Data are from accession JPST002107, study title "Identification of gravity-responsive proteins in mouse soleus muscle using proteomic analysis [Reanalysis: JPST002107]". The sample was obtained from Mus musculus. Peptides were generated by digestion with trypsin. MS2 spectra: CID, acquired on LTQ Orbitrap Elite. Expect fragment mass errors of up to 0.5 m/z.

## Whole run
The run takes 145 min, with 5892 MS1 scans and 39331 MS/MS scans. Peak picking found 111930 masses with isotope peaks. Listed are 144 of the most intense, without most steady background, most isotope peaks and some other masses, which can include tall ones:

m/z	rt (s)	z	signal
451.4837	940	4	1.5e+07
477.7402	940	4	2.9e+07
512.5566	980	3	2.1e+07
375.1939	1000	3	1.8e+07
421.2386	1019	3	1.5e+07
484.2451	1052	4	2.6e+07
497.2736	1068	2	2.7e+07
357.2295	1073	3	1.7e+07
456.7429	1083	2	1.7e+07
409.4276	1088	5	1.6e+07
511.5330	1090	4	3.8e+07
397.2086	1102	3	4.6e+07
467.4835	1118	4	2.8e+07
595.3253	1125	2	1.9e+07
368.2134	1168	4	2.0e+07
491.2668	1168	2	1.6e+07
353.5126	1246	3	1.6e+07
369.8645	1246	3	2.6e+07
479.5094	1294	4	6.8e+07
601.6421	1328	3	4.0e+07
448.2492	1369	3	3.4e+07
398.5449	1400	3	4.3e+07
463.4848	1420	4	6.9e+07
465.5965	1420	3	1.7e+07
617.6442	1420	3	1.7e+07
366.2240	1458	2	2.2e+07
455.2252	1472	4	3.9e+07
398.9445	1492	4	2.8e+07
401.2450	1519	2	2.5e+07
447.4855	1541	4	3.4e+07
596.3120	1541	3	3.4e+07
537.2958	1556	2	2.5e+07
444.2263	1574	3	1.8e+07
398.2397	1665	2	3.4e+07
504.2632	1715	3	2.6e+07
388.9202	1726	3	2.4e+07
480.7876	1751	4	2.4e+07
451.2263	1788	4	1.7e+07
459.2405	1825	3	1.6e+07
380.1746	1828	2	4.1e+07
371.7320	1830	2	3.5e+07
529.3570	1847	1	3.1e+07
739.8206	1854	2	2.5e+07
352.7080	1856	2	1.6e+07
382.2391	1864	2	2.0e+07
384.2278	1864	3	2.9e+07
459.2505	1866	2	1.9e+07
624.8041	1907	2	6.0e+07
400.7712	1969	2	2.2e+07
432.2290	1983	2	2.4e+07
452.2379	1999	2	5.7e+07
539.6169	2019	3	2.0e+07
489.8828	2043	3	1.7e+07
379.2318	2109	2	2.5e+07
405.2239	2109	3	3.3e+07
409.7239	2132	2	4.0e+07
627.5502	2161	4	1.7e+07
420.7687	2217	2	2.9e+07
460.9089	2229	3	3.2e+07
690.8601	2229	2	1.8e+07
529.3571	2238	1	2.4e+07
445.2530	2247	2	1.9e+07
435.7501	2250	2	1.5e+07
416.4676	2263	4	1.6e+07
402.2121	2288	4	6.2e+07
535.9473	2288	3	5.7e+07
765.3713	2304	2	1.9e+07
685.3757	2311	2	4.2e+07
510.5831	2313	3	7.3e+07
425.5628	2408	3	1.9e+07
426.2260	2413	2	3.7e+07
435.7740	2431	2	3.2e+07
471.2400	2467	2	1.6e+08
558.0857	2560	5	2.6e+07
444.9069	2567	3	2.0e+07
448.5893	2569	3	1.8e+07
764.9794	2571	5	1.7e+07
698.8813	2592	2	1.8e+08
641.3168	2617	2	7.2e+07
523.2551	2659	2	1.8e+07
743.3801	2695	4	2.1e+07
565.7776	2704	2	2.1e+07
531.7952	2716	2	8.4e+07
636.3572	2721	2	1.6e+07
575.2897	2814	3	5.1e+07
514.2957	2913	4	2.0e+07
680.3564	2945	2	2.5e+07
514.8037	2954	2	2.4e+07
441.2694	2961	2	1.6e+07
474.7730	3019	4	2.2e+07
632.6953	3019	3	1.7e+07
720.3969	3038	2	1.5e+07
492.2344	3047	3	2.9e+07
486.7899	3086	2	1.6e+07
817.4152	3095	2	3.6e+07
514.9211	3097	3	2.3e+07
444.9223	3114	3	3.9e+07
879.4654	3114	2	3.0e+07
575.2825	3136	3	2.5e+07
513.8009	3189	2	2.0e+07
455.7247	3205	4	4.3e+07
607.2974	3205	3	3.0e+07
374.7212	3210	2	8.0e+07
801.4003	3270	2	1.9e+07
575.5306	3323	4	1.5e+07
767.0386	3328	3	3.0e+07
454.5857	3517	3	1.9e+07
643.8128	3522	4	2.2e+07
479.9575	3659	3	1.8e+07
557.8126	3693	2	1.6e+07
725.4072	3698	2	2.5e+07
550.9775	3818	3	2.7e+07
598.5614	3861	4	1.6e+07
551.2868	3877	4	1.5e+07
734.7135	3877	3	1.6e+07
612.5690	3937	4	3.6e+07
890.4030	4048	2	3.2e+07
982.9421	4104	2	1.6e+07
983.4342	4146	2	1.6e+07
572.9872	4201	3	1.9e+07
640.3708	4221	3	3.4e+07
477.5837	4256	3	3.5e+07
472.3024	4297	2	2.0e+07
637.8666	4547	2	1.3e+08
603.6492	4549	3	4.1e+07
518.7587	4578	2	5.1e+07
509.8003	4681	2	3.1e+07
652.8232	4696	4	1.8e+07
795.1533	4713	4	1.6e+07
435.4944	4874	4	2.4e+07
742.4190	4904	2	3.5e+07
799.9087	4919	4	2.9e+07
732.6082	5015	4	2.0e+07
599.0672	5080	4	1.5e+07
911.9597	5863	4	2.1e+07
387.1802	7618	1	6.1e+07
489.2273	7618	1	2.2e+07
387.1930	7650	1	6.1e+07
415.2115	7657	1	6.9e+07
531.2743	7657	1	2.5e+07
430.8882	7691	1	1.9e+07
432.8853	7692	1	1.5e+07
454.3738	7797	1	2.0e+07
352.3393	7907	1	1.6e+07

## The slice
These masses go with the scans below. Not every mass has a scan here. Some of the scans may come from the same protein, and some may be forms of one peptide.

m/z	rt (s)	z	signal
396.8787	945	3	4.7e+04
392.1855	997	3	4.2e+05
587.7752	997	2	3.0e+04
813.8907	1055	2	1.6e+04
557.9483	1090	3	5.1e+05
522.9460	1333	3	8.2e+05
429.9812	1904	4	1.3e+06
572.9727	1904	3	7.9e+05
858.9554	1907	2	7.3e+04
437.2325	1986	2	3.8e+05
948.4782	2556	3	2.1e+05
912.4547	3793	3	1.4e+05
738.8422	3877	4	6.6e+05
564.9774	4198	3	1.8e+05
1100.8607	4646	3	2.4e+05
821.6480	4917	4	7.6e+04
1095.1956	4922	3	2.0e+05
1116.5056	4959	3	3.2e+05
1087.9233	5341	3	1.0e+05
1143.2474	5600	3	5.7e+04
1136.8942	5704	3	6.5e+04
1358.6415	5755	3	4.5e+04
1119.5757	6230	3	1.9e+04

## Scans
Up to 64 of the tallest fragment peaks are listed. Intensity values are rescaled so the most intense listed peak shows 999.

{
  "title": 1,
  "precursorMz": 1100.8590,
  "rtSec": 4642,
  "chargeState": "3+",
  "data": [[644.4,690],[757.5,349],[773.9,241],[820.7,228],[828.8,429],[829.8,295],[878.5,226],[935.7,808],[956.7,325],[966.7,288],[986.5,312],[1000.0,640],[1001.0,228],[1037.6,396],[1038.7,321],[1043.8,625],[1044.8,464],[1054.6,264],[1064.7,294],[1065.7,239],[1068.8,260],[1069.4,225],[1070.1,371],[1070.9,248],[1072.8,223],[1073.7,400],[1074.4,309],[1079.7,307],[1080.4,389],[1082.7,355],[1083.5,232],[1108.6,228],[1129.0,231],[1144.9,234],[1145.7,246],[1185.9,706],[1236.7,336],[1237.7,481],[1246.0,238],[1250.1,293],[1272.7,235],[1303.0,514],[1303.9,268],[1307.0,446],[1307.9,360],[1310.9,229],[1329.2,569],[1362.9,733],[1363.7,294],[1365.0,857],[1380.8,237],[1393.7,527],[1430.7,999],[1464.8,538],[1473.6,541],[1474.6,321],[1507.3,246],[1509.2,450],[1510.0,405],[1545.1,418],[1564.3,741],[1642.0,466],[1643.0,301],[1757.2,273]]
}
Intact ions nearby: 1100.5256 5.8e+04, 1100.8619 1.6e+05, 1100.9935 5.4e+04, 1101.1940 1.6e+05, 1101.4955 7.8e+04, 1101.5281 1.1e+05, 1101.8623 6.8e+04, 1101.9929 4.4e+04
Peptide: AVLASMDNEN(+0.98)M(+15.99)HTPDIGGQGTTSQAIQDIIR [60%]; AVLASMDNENM(+15.99)HTPDIGGQ(+0.98)GTTSQAIQDIIR [20%]; AVLASMDN(+0.98)ENM(+15.99)HTPDIGGQGTTSQAIQDIIR [10%]
The doubt is over which residue is modified.
From: Isocitrate dehydrogenase [NAD] subunit gamma 1, mitochondrial (Idh3g, P70404)
Annotated peaks (top candidate):
- y16-18^2, 820.7
- y7, 828.8
- y18^2, 935.7
- y8, 956.7
- y19^2, 986.5
- b19^2, 1000.0
- y9, 1043.8
- y9 M+1, 1044.8
- y10, 1144.9
- y22^2, 1185.9
- y11, 1246.0
- b25^2, 1272.7
- y12, 1303.0
- y12 M+1, 1303.9
- b26^2, 1329.2
- y25^2, 1365.0
- b29^2, 1507.3
- y15, 1545.1

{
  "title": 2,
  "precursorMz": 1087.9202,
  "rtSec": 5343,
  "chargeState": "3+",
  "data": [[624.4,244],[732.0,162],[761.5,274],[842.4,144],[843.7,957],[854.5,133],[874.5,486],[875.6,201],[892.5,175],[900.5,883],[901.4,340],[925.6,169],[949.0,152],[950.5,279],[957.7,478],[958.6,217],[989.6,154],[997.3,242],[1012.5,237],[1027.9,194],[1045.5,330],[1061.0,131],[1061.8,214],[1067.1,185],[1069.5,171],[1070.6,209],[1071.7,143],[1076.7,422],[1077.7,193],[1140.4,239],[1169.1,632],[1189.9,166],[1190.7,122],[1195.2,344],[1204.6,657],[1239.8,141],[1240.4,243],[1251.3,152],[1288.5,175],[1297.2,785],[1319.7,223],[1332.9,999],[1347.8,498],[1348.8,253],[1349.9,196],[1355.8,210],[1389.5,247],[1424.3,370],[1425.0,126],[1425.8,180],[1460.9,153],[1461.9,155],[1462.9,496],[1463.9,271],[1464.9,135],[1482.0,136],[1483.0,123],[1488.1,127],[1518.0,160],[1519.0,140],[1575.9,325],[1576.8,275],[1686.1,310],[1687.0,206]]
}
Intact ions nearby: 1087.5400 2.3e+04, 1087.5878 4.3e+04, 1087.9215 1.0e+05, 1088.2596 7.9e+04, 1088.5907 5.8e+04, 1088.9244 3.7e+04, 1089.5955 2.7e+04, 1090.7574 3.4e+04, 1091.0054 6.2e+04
Peptide: unknown

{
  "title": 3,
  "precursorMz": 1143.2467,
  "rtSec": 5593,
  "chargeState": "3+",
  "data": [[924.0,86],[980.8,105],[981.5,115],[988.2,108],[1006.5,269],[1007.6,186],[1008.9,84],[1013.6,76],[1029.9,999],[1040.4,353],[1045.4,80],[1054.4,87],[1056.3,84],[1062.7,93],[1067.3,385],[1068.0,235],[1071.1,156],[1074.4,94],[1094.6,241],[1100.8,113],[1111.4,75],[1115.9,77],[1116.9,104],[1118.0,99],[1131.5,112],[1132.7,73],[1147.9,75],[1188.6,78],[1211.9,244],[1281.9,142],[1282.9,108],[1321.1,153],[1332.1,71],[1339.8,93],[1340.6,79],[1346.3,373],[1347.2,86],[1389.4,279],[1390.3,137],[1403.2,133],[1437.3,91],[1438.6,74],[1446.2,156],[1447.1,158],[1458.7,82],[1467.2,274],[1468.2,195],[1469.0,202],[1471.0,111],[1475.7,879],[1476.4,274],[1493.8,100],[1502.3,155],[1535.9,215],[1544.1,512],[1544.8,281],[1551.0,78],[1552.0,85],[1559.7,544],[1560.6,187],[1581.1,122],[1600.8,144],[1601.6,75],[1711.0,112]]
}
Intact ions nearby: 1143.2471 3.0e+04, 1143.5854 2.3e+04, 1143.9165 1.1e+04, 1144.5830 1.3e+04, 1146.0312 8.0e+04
Peptide: unidentified

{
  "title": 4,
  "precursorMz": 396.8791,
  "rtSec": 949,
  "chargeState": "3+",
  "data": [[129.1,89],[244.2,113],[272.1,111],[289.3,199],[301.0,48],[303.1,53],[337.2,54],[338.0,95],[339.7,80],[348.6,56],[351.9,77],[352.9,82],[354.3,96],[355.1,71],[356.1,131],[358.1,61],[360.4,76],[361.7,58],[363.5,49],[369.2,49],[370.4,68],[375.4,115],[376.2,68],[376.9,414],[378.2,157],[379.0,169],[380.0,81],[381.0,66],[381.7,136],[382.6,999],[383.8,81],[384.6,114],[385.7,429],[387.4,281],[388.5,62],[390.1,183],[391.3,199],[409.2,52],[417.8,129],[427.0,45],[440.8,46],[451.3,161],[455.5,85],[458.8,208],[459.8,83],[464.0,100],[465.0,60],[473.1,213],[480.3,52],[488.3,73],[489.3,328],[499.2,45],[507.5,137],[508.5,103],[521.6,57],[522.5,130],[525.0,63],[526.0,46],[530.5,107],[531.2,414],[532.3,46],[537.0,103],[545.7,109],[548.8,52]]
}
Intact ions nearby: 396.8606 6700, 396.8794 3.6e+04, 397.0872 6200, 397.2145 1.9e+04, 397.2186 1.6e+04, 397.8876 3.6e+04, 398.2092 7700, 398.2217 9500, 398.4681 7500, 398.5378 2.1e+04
Peptide: QETEGVGVITR [35%]; KTEEAAAANKR [10%]; other [55%]
More than one peptide fits the precursor and some of the fragments.
From: Ligand dependent nuclear receptor corepressor (Lcor, A0A571BF12), if the peptide is right
Annotated peaks (top candidate):
- y10^2, 531.2

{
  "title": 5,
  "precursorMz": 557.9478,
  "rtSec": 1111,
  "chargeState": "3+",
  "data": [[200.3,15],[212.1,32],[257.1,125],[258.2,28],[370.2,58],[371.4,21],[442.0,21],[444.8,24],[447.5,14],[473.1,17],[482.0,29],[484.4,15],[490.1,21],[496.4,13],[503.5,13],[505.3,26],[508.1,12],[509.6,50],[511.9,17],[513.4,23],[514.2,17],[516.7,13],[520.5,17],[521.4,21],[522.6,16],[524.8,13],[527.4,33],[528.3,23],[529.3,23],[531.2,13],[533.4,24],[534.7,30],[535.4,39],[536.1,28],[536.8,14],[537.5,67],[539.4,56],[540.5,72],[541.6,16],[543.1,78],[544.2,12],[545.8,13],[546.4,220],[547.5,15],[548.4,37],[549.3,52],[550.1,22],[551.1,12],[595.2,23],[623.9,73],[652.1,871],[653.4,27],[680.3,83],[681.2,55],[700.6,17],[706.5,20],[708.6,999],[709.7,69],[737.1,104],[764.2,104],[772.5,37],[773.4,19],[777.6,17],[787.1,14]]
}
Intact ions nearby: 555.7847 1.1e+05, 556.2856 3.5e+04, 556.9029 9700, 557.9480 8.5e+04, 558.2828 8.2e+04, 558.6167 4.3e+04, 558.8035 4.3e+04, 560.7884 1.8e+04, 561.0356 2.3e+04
Peptide: (+57.02)-AQIGGPEAGKSEQSGAK [70%]; other [30%]
From: Heat shock protein beta-1 (Hspb1, P14602), if the peptide is right
Annotated peaks:
- b2, 257.1
- b3, 370.2
- b3 M+1, 371.4
- y10^2, 482.0
- b11^2, 527.4
- y11^2, 546.4
- y14^2, 652.1
- y15^2, 708.6
- y16-17^2 or b8-17, 764.2
- y16^2, 772.5

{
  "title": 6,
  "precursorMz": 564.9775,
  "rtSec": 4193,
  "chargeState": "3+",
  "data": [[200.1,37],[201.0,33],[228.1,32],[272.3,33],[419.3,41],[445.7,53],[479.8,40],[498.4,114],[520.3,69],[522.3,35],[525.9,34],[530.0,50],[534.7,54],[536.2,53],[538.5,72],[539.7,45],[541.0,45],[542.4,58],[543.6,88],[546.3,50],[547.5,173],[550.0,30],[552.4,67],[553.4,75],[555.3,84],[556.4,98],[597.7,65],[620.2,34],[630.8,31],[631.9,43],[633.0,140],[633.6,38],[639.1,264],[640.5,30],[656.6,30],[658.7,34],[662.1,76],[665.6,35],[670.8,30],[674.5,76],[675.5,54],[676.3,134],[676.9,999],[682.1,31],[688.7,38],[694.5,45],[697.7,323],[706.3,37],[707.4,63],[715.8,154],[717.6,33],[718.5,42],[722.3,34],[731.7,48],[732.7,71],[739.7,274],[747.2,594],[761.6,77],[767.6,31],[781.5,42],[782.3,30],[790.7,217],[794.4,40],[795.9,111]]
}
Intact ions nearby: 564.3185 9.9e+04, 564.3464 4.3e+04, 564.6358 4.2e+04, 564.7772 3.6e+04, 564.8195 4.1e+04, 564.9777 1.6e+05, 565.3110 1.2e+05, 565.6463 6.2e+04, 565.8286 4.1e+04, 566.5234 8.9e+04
Peptide: IMVSRSEVDM(+15.99)LKIR [45%]; other [55%]
From: Annexin A2 (Anxa2, P07356), if the peptide is right
Annotated peaks:
- b6, 674.5
- y5, 676.3
- y13^2, 790.7

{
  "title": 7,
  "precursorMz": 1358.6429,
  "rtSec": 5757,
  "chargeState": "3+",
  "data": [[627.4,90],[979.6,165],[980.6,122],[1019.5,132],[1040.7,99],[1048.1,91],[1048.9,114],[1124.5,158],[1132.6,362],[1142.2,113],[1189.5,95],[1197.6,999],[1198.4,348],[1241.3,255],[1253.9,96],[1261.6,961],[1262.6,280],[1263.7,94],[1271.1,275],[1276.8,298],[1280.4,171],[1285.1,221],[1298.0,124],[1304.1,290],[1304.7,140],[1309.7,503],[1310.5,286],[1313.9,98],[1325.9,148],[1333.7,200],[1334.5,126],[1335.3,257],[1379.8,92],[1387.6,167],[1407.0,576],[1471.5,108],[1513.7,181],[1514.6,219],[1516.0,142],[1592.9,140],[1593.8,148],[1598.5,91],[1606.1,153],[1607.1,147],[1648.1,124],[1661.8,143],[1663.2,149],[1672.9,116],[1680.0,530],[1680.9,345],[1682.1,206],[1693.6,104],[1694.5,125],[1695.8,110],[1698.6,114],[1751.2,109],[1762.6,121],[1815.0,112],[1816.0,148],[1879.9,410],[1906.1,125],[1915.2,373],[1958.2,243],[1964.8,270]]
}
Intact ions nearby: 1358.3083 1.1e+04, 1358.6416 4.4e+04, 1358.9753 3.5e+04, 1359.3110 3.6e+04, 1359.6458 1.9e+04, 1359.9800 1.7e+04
Peptide: ADDTFEALRIEPFSSPPELPDVMKPQDSGGSAN(+0.98)EQAVQ [30%]; ADDTFEALRIEPFSSPPELPDVMKPQDSGGSANEQAVQ via the M+1 peak [10%]; ADDTFEALRIEPFSSPPELPDVMKPQDSGGSANEQ(+0.98)AVQ [5%]; other [55%]
From: Elongin-B (Elob, P62869), if the peptide is right
Annotated peaks (top candidate):
- b9, 1019.5
- b10, 1132.6
- b11, 1261.6
- b11 M+1, 1262.6
- y25^2, 1285.1
- y27^2, 1407.0
- y28^2, 1471.5
- b27^2, 1513.7
- b14, 1592.9
- b14 M+1, 1593.8
- b15-18, 1661.8
- y31^2, 1663.2
- b15, 1680.0
- b15 M+1, 1680.9
- b32^2, 1693.6
- y32^2, 1698.6
- b33^2, 1751.2
- b36-18^2, 1906.1
- b36^2, 1915.2
- b37^2, 1964.8

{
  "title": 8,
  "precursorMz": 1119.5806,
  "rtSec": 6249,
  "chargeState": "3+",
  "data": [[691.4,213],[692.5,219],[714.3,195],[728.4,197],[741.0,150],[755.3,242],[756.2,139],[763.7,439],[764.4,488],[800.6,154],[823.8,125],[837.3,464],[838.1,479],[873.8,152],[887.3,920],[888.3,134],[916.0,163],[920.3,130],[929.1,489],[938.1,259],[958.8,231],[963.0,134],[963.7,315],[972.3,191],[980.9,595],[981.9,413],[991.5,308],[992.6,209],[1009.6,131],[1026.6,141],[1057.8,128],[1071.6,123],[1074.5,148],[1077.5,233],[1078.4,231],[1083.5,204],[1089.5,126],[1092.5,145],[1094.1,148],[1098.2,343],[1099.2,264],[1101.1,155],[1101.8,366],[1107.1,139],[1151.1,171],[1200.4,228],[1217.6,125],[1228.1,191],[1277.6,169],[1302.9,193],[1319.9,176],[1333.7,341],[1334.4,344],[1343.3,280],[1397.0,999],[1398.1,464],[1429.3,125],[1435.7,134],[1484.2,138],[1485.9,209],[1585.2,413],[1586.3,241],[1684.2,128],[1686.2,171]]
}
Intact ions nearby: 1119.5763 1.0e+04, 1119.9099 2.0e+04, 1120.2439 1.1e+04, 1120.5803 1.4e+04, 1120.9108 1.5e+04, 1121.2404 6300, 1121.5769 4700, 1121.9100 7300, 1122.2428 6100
Peptide: NFTGRN(+0.98)DANPETHAFVTSPEIVTALAIAGTLK [20%]; N(+0.98)FTGRNDANPETHAFVTSPEIVTALAIAGTLK [10%]; NFTGRNDAN(+0.98)PETHAFVTSPEIVTALAIAGTLK [5%]; other [65%]
The doubt is over which residue is modified.
From: Aconitate hydratase, mitochondrial (Aco2, Q99KI0), if the peptide is right
Annotated peaks (top candidate):
- b6, 691.4
- b13^2, 728.4
- b16^2, 887.3
- y18^2, 916.0
- y10, 958.8
- b18-18^2, 972.3
- b28^3 or b18^2, 980.9
- b9, 991.5
- b9 M+1, 992.6
- y11, 1057.8
- b10-17, 1071.6
- b20^2, 1094.1
- b22^2, 1200.4
- b11, 1217.6
- y26^2, 1333.7
- y14, 1397.0
- y14 M+1, 1398.1
- y15, 1484.2
- y16, 1585.2
- y16 M+1, 1586.3
- y17, 1684.2

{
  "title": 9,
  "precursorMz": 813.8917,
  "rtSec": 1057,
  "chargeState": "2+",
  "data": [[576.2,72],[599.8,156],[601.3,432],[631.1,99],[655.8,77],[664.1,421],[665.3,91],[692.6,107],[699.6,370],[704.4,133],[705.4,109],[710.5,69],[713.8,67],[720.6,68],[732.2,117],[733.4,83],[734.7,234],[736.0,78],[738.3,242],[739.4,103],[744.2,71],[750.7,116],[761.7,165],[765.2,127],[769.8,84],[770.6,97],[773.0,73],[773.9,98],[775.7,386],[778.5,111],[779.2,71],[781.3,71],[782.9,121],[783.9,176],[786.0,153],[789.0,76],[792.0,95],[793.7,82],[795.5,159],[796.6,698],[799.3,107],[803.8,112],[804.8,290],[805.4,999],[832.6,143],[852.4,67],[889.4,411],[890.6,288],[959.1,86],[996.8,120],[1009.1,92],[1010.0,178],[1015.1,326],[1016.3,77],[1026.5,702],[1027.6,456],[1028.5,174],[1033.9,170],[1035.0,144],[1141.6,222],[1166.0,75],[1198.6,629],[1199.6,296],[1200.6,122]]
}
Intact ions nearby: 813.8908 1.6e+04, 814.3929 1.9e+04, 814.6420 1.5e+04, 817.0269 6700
Peptide: ASAAKGDHGGAGANTWR [99%]
From: Cytochrome c oxidase subunit 6A2, mitochondrial (Cox6a2, P43023)
Annotated peaks:
- y4, 576.2
- y12^2, 599.8
- b7, 601.3
- y13^2, 664.1
- y14^2, 699.6
- y6, 704.4
- a8, 710.5
- b8, 738.3
- b8 M+1, 739.4
- y16^2 or b9-17, 778.5
- b9, 795.5
- y8, 832.6
- b10, 852.4
- y9, 889.4
- y9 M+1, 890.6
- y10, 1026.5
- y10 M+1, 1027.6
- y11, 1141.6
- y12, 1198.6
- y12 M+1, 1199.6

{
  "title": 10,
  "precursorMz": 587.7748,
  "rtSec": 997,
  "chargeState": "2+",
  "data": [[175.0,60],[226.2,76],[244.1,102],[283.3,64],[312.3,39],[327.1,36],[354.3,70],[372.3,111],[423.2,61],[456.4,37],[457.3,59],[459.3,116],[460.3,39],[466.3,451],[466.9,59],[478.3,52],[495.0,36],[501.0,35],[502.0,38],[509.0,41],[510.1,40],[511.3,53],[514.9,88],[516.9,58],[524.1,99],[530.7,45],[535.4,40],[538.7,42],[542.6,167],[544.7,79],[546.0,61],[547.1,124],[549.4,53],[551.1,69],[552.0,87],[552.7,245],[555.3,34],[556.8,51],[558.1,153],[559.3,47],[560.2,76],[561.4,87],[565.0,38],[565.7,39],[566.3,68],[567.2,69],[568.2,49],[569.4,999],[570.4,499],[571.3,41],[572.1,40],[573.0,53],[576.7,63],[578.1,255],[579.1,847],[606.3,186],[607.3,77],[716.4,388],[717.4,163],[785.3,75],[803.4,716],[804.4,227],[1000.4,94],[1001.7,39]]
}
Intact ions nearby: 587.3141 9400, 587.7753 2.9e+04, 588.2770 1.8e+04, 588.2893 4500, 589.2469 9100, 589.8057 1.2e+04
Peptide: AGDKSFPC(+57.02)HR [99%]
From: Kelch-like protein 41 (Klhl41, A2AUC9)
Annotated peaks:
- y1, 175.0
- b3-18, 226.2
- b3, 244.1
- y2, 312.3
- b4-18, 354.3
- b4, 372.3
- b5, 459.3
- b5 M+1, 460.3
- y7^2, 466.3
- y8-18^2, 514.9
- y8^2, 524.1
- y9^2, 552.7
- y4, 569.4
- y4 M+1, 570.4
- prec-18^2, 579.1
- b6, 606.3
- b6 M+1, 607.3
- y5, 716.4
- y5 M+1, 717.4
- y6, 803.4
- y6 M+1, 804.4
- b9, 1000.4

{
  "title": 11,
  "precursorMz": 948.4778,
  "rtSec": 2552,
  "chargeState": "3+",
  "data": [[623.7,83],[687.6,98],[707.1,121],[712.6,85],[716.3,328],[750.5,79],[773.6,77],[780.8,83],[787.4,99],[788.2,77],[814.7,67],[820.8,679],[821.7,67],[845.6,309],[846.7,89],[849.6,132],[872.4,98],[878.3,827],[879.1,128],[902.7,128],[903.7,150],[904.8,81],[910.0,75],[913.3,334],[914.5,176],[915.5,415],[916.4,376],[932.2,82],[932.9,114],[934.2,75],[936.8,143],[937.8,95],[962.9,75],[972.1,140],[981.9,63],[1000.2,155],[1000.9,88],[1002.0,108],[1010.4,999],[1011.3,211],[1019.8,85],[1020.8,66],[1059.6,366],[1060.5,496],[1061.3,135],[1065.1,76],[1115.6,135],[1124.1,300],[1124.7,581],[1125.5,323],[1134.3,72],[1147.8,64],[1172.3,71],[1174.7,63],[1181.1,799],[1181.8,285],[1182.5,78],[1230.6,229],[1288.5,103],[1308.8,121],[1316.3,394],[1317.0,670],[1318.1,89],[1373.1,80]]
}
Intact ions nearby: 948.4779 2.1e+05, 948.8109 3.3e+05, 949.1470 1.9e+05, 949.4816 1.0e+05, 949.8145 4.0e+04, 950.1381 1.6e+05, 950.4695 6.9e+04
Peptide: VLGDVIEVH(+57.02)GKHEERQDEHGFISR [45%]; VLGDVIEVHGK(+57.02)HEERQDEHGFISR [20%]; other [35%]
The doubt is over which residue is modified.
From: Alpha-crystallin B chain (Cryab, P23927), if the peptide is right
Annotated peaks (top candidate):
- y11^2, 687.6
- y17^3, 707.1
- y6, 716.3
- y13^2 or y20^3, 820.8
- y7, 845.6
- y7 M+1, 846.7
- y15^2, 913.3
- y23^3, 915.5
- b17^2, 1000.2
- y16^2, 1010.4
- y17^2, 1059.6
- y18^2, 1124.1
- y19^2, 1181.1
- y20^2, 1230.6
- y22^2, 1316.3
- y23^2, 1373.1

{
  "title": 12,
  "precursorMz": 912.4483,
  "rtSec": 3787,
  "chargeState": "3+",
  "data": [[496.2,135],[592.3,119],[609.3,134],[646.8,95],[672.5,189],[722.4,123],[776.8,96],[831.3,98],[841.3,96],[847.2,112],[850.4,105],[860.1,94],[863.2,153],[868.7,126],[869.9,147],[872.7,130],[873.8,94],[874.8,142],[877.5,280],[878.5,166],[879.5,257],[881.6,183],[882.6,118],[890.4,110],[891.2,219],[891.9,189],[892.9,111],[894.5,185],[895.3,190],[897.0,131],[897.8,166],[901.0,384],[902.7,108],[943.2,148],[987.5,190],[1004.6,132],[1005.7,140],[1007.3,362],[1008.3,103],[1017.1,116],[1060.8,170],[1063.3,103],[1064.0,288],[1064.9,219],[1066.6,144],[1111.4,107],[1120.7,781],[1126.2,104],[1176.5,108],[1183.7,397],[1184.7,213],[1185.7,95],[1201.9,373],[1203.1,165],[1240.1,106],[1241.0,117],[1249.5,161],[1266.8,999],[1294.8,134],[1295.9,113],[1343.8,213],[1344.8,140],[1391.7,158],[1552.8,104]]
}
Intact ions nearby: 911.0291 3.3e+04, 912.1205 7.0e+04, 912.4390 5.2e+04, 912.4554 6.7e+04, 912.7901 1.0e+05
Peptide: VREVFGSGTAC(+57.02)Q(+0.98)VC(+57.02)PVHQILYEGK [80%]; other [20%]
From: Branched-chain-amino-acid aminotransferase, mitochondrial (Bcat2, O35855), if the peptide is right
Annotated peaks:
- y4, 496.2
- y5-17 or y10^2, 592.3
- y5, 609.3
- y6, 722.4
- b14^2, 776.8
- y7, 850.4
- b16^2, 874.8
- y8, 987.5
- b10, 1004.6
- b18^2, 1007.3
- b19^2, 1064.0
- b20^2, 1120.7
- y21^2, 1176.5
- y10, 1183.7
- y10 M+1, 1184.7
- b21^2, 1201.9
- y22^2, 1241.0
- b22^2, 1266.8
- y11, 1343.8
- y11 M+1, 1344.8
- b14, 1552.8

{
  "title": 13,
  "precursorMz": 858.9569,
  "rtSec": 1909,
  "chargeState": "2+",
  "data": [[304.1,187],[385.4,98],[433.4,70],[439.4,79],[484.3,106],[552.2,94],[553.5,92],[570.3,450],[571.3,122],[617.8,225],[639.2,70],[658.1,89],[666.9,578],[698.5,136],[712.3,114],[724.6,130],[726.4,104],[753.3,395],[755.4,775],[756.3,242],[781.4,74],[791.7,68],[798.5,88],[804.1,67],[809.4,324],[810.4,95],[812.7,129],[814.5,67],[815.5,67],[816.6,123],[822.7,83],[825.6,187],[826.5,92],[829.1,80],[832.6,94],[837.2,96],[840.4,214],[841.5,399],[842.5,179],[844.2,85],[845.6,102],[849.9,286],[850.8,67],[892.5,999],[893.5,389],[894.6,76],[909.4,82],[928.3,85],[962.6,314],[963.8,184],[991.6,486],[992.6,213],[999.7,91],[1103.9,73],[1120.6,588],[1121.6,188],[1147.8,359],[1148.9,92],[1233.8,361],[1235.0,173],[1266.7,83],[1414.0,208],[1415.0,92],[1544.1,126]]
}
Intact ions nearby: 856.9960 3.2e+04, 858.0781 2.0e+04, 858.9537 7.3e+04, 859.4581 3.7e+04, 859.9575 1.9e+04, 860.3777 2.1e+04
Peptide: VLGDVIEVHGKHEER [99%]
From: Alpha-crystallin B chain (Cryab, P23927)
Annotated peaks:
- y2, 304.1
- b4, 385.4
- y3, 433.4
- b5, 484.3
- y4, 570.3
- y4 M+1, 571.3
- y11-18^2, 658.1
- y11^2, 666.9
- y5, 698.5
- y12^2, 724.6
- b7, 726.4
- y13^2, 753.3
- y6, 755.4
- y6 M+1, 756.3
- y14^2, 809.4
- b8, 825.6
- b8 M+1, 826.5
- prec-18^2, 849.9
- y7, 892.5
- y7 M+1, 893.5
- b9, 962.6
- b9 M+1, 963.8
- y8, 991.6
- y8 M+1, 992.6
- y9, 1120.6
- y9 M+1, 1121.6
- b11, 1147.8
- b11 M+1, 1148.9
- y10, 1233.8
- y10 M+1, 1235.0
- b12-18, 1266.7
- b13, 1414.0
- b13 M+1, 1415.0

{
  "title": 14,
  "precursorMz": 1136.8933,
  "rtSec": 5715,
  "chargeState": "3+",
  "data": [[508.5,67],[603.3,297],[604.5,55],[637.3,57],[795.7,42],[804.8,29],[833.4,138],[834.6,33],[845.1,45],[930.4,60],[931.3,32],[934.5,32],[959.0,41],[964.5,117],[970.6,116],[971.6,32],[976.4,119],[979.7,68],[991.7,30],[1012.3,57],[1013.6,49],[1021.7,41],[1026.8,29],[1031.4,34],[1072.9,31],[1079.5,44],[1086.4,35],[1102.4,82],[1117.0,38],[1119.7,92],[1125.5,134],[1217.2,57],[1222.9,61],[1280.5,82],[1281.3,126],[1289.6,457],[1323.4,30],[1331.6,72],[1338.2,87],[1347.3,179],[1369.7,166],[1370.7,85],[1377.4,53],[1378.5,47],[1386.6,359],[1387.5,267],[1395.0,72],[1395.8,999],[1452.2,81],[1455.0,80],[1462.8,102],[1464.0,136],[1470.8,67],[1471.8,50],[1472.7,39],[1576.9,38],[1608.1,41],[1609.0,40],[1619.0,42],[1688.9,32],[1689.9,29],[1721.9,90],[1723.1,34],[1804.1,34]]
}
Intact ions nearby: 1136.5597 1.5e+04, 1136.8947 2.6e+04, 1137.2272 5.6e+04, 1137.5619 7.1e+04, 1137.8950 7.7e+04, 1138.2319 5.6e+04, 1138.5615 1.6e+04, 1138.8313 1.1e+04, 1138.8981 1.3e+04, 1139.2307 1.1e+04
Peptide: no confident match

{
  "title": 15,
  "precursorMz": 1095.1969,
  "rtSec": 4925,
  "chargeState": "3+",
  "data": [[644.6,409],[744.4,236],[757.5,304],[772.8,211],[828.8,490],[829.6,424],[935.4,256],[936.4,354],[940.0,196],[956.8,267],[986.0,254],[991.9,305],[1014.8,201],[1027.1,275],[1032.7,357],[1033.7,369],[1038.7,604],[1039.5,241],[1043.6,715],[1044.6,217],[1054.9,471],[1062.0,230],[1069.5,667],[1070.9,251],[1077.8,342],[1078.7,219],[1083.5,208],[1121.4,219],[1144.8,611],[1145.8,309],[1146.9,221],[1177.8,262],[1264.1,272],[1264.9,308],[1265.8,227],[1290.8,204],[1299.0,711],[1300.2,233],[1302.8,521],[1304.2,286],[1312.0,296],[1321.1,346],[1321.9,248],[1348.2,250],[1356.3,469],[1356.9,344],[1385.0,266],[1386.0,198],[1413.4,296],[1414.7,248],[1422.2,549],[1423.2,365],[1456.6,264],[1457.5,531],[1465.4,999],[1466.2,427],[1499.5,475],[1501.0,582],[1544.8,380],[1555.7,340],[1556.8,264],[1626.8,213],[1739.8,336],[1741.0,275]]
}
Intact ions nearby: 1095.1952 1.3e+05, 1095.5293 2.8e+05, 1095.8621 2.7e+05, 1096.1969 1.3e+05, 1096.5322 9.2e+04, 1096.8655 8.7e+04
Peptide: AVLASMDNENMHTPDIGGQGTTSQAIQDIIR [99%]
From: Isocitrate dehydrogenase [NAD] subunit gamma 1, mitochondrial (Idh3g, P70404)
Annotated peaks:
- y5, 644.6
- y6, 757.5
- y15^2, 772.8
- y7, 828.8
- y8, 956.8
- y19^2, 986.0
- b19^2, 991.9
- y29^3, 1038.7
- y9, 1043.6
- y9 M+1, 1044.6
- y20^2, 1054.9
- b21^2, 1070.9
- b22^2, 1121.4
- y10, 1144.8
- y10 M+1, 1145.8
- b25^2, 1264.1
- y24^2, 1299.0
- y12, 1302.8
- b26^2, 1321.1
- y25^2, 1356.3
- b27^2, 1385.0
- b13, 1414.7
- y27^2, 1465.4
- y28^2, 1501.0
- y15, 1544.8
- b30^2, 1555.7
- b15, 1626.8
- b16, 1739.8

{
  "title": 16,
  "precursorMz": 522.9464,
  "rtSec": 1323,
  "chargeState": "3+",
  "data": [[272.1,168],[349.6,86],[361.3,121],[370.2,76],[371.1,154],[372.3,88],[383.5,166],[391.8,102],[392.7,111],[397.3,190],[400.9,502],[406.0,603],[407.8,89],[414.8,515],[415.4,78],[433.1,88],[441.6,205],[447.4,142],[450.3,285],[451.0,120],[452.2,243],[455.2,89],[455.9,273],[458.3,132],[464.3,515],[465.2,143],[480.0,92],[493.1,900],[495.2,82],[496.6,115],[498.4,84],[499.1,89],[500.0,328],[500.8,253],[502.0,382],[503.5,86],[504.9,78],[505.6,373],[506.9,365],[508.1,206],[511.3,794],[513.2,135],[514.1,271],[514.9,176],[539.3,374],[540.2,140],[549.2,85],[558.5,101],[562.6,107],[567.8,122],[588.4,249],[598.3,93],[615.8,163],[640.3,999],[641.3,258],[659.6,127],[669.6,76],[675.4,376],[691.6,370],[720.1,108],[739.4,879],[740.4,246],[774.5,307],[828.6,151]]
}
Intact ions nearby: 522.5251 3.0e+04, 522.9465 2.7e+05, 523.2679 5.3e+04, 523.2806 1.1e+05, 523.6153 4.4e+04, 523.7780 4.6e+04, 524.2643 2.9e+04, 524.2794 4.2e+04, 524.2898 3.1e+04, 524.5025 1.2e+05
Peptide: K(+57.02)GEKNTIVTSYNR [45%]; (+57.02)-KGEKNTIVTSYNR [15%]; KGE(+57.02)KNTIVTSYNR [5%]; other [35%]
The doubt is over which residue is modified.
From: Aconitate hydratase, mitochondrial (Aco2, Q99KI0), if the peptide is right
Annotated peaks (top candidate):
- y6^2, 370.2
- b7^2, 414.8
- y3, 452.2
- b8^2, 464.3
- y4, 539.3
- y4 M+1, 540.2
- b10^2, 558.5
- y10^2, 598.3
- y5, 640.3
- y5 M+1, 641.3
- y12^2, 691.6
- y6, 739.4
- y6 M+1, 740.4

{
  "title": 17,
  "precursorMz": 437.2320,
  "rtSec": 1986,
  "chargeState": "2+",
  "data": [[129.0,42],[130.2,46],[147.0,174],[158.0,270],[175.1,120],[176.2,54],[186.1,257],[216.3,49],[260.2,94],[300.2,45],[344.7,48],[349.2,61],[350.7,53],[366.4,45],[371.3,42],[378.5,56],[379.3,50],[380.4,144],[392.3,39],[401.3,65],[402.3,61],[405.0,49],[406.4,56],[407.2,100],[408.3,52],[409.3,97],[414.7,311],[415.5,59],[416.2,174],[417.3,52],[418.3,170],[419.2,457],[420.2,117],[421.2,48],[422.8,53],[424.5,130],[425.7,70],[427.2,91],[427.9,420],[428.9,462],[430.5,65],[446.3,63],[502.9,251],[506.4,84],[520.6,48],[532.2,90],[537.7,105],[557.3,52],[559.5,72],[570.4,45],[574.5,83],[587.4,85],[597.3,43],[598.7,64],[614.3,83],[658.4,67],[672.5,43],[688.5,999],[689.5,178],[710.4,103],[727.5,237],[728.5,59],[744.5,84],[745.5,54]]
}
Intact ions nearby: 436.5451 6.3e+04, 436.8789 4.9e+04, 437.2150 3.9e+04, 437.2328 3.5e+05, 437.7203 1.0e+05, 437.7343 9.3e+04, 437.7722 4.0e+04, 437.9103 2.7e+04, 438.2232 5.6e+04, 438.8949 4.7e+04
Peptide: (+57.02)-GANQWIK [75%]; other [25%]
From: Pyruvate dehydrogenase E1 component subunit alpha, somatic form, mitochondrial (Pdha1, P35486), if the peptide is right
Annotated peaks:
- y1-18, 129.0
- y1-17, 130.2
- y1, 147.0
- a2, 158.0
- b2, 186.1
- y2, 260.2
- b3, 300.2
- y6^2, 380.4
- prec-18^2, 427.9
- y3, 446.3
- y4-17, 557.3
- y4, 574.5
- b5-17, 597.3
- b5, 614.3
- y5, 688.5
- y5 M+1, 689.5
- b6-17, 710.4
- b6, 727.5
- b6 M+1, 728.5

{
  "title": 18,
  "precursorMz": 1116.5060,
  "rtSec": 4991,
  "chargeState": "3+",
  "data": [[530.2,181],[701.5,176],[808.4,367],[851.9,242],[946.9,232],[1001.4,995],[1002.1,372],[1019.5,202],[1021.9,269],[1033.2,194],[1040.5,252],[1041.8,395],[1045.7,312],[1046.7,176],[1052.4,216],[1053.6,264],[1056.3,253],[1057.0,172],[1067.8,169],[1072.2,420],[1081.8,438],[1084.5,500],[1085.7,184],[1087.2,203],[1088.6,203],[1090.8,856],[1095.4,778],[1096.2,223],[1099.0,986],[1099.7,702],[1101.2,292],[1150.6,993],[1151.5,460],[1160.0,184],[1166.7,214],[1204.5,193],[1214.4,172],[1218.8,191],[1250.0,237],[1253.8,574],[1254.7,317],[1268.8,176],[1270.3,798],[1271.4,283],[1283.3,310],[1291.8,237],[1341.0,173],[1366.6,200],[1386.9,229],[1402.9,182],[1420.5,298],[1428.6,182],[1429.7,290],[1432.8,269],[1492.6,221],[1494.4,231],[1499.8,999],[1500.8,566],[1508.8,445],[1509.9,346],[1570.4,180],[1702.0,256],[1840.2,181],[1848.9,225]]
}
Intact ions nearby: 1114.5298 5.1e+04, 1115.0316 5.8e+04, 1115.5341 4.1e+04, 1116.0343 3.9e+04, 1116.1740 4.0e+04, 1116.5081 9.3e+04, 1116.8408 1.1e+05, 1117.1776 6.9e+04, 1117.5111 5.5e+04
Peptide: LYQSAGGMPGGMPGGFPGGGAPPSGGASSGPTIEEVD via the M+1 peak [90%]
From: Heat shock cognate 71 kDa protein (Hspa8, P63017)
Annotated peaks:
- b8, 808.4
- b11, 1019.5
- b23^2, 1021.9
- b24-18^2, 1056.3
- b25-18^2, 1084.5
- b12, 1150.6
- b12 M+1, 1151.5
- y13, 1218.8
- y15, 1402.9
- b33^2, 1428.6
- y16, 1499.8
- y16 M+1, 1500.8
- b16, 1508.8
- b16 M+1, 1509.9

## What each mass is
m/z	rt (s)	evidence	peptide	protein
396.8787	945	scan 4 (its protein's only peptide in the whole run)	QETEGVGVITR (only a guess)	Lcor, if the peptide is right (rests on one peptide)
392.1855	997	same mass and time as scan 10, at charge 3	AGDKSFPC(+57.02)HR	Klhl41
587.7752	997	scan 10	AGDKSFPC(+57.02)HR	Klhl41
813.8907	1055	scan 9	ASAAKGDHGGAGANTWR	Cox6a2
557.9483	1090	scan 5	(+57.02)-AQIGGPEAGKSEQSGAK (uncertain)	Hspb1, if the peptide is right
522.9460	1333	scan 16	K(+57.02)GEKNTIVTSYNR (only a guess)	Aco2, if the peptide is right
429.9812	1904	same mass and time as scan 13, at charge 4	VLGDVIEVHGKHEER	Cryab
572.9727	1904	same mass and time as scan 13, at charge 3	VLGDVIEVHGKHEER	Cryab
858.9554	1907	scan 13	VLGDVIEVHGKHEER	Cryab
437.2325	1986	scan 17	(+57.02)-GANQWIK (uncertain)	Pdha1, if the peptide is right
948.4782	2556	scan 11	VLGDVIEVH(+57.02)GKHEERQDEHGFISR (only a guess)	Cryab, if the peptide is right
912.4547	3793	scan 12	VREVFGSGTAC(+57.02)Q(+0.98)VC(+57.02)PVHQILYEGK (uncertain)	Bcat2, if the peptide is right
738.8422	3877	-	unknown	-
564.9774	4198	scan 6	IMVSRSEVDM(+15.99)LKIR (only a guess)	Anxa2, if the peptide is right
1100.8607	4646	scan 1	AVLASMDNEN(+0.98)M(+15.99)HTPDIGGQGTTSQAIQDIIR (site uncertain)	Idh3g
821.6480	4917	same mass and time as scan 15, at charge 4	AVLASMDNENMHTPDIGGQGTTSQAIQDIIR	Idh3g
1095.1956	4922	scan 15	AVLASMDNENMHTPDIGGQGTTSQAIQDIIR	Idh3g
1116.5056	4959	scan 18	LYQSAGGMPGGMPGGFPGGGAPPSGGASSGPTIEEVD via the M+1 peak	Hspa8
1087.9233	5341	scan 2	unknown	-
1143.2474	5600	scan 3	unknown	-
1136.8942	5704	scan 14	unknown	-
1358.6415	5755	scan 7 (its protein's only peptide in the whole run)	ADDTFEALRIEPFSSPPELPDVMKPQDSGGSAN(+0.98)EQAVQ (only a guess)	Elob, if the peptide is right (rests on one peptide)
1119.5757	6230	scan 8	NFTGRN(+0.98)DANPETHAFVTSPEIVTALAIAGTLK (only a guess)	Aco2, if the peptide is right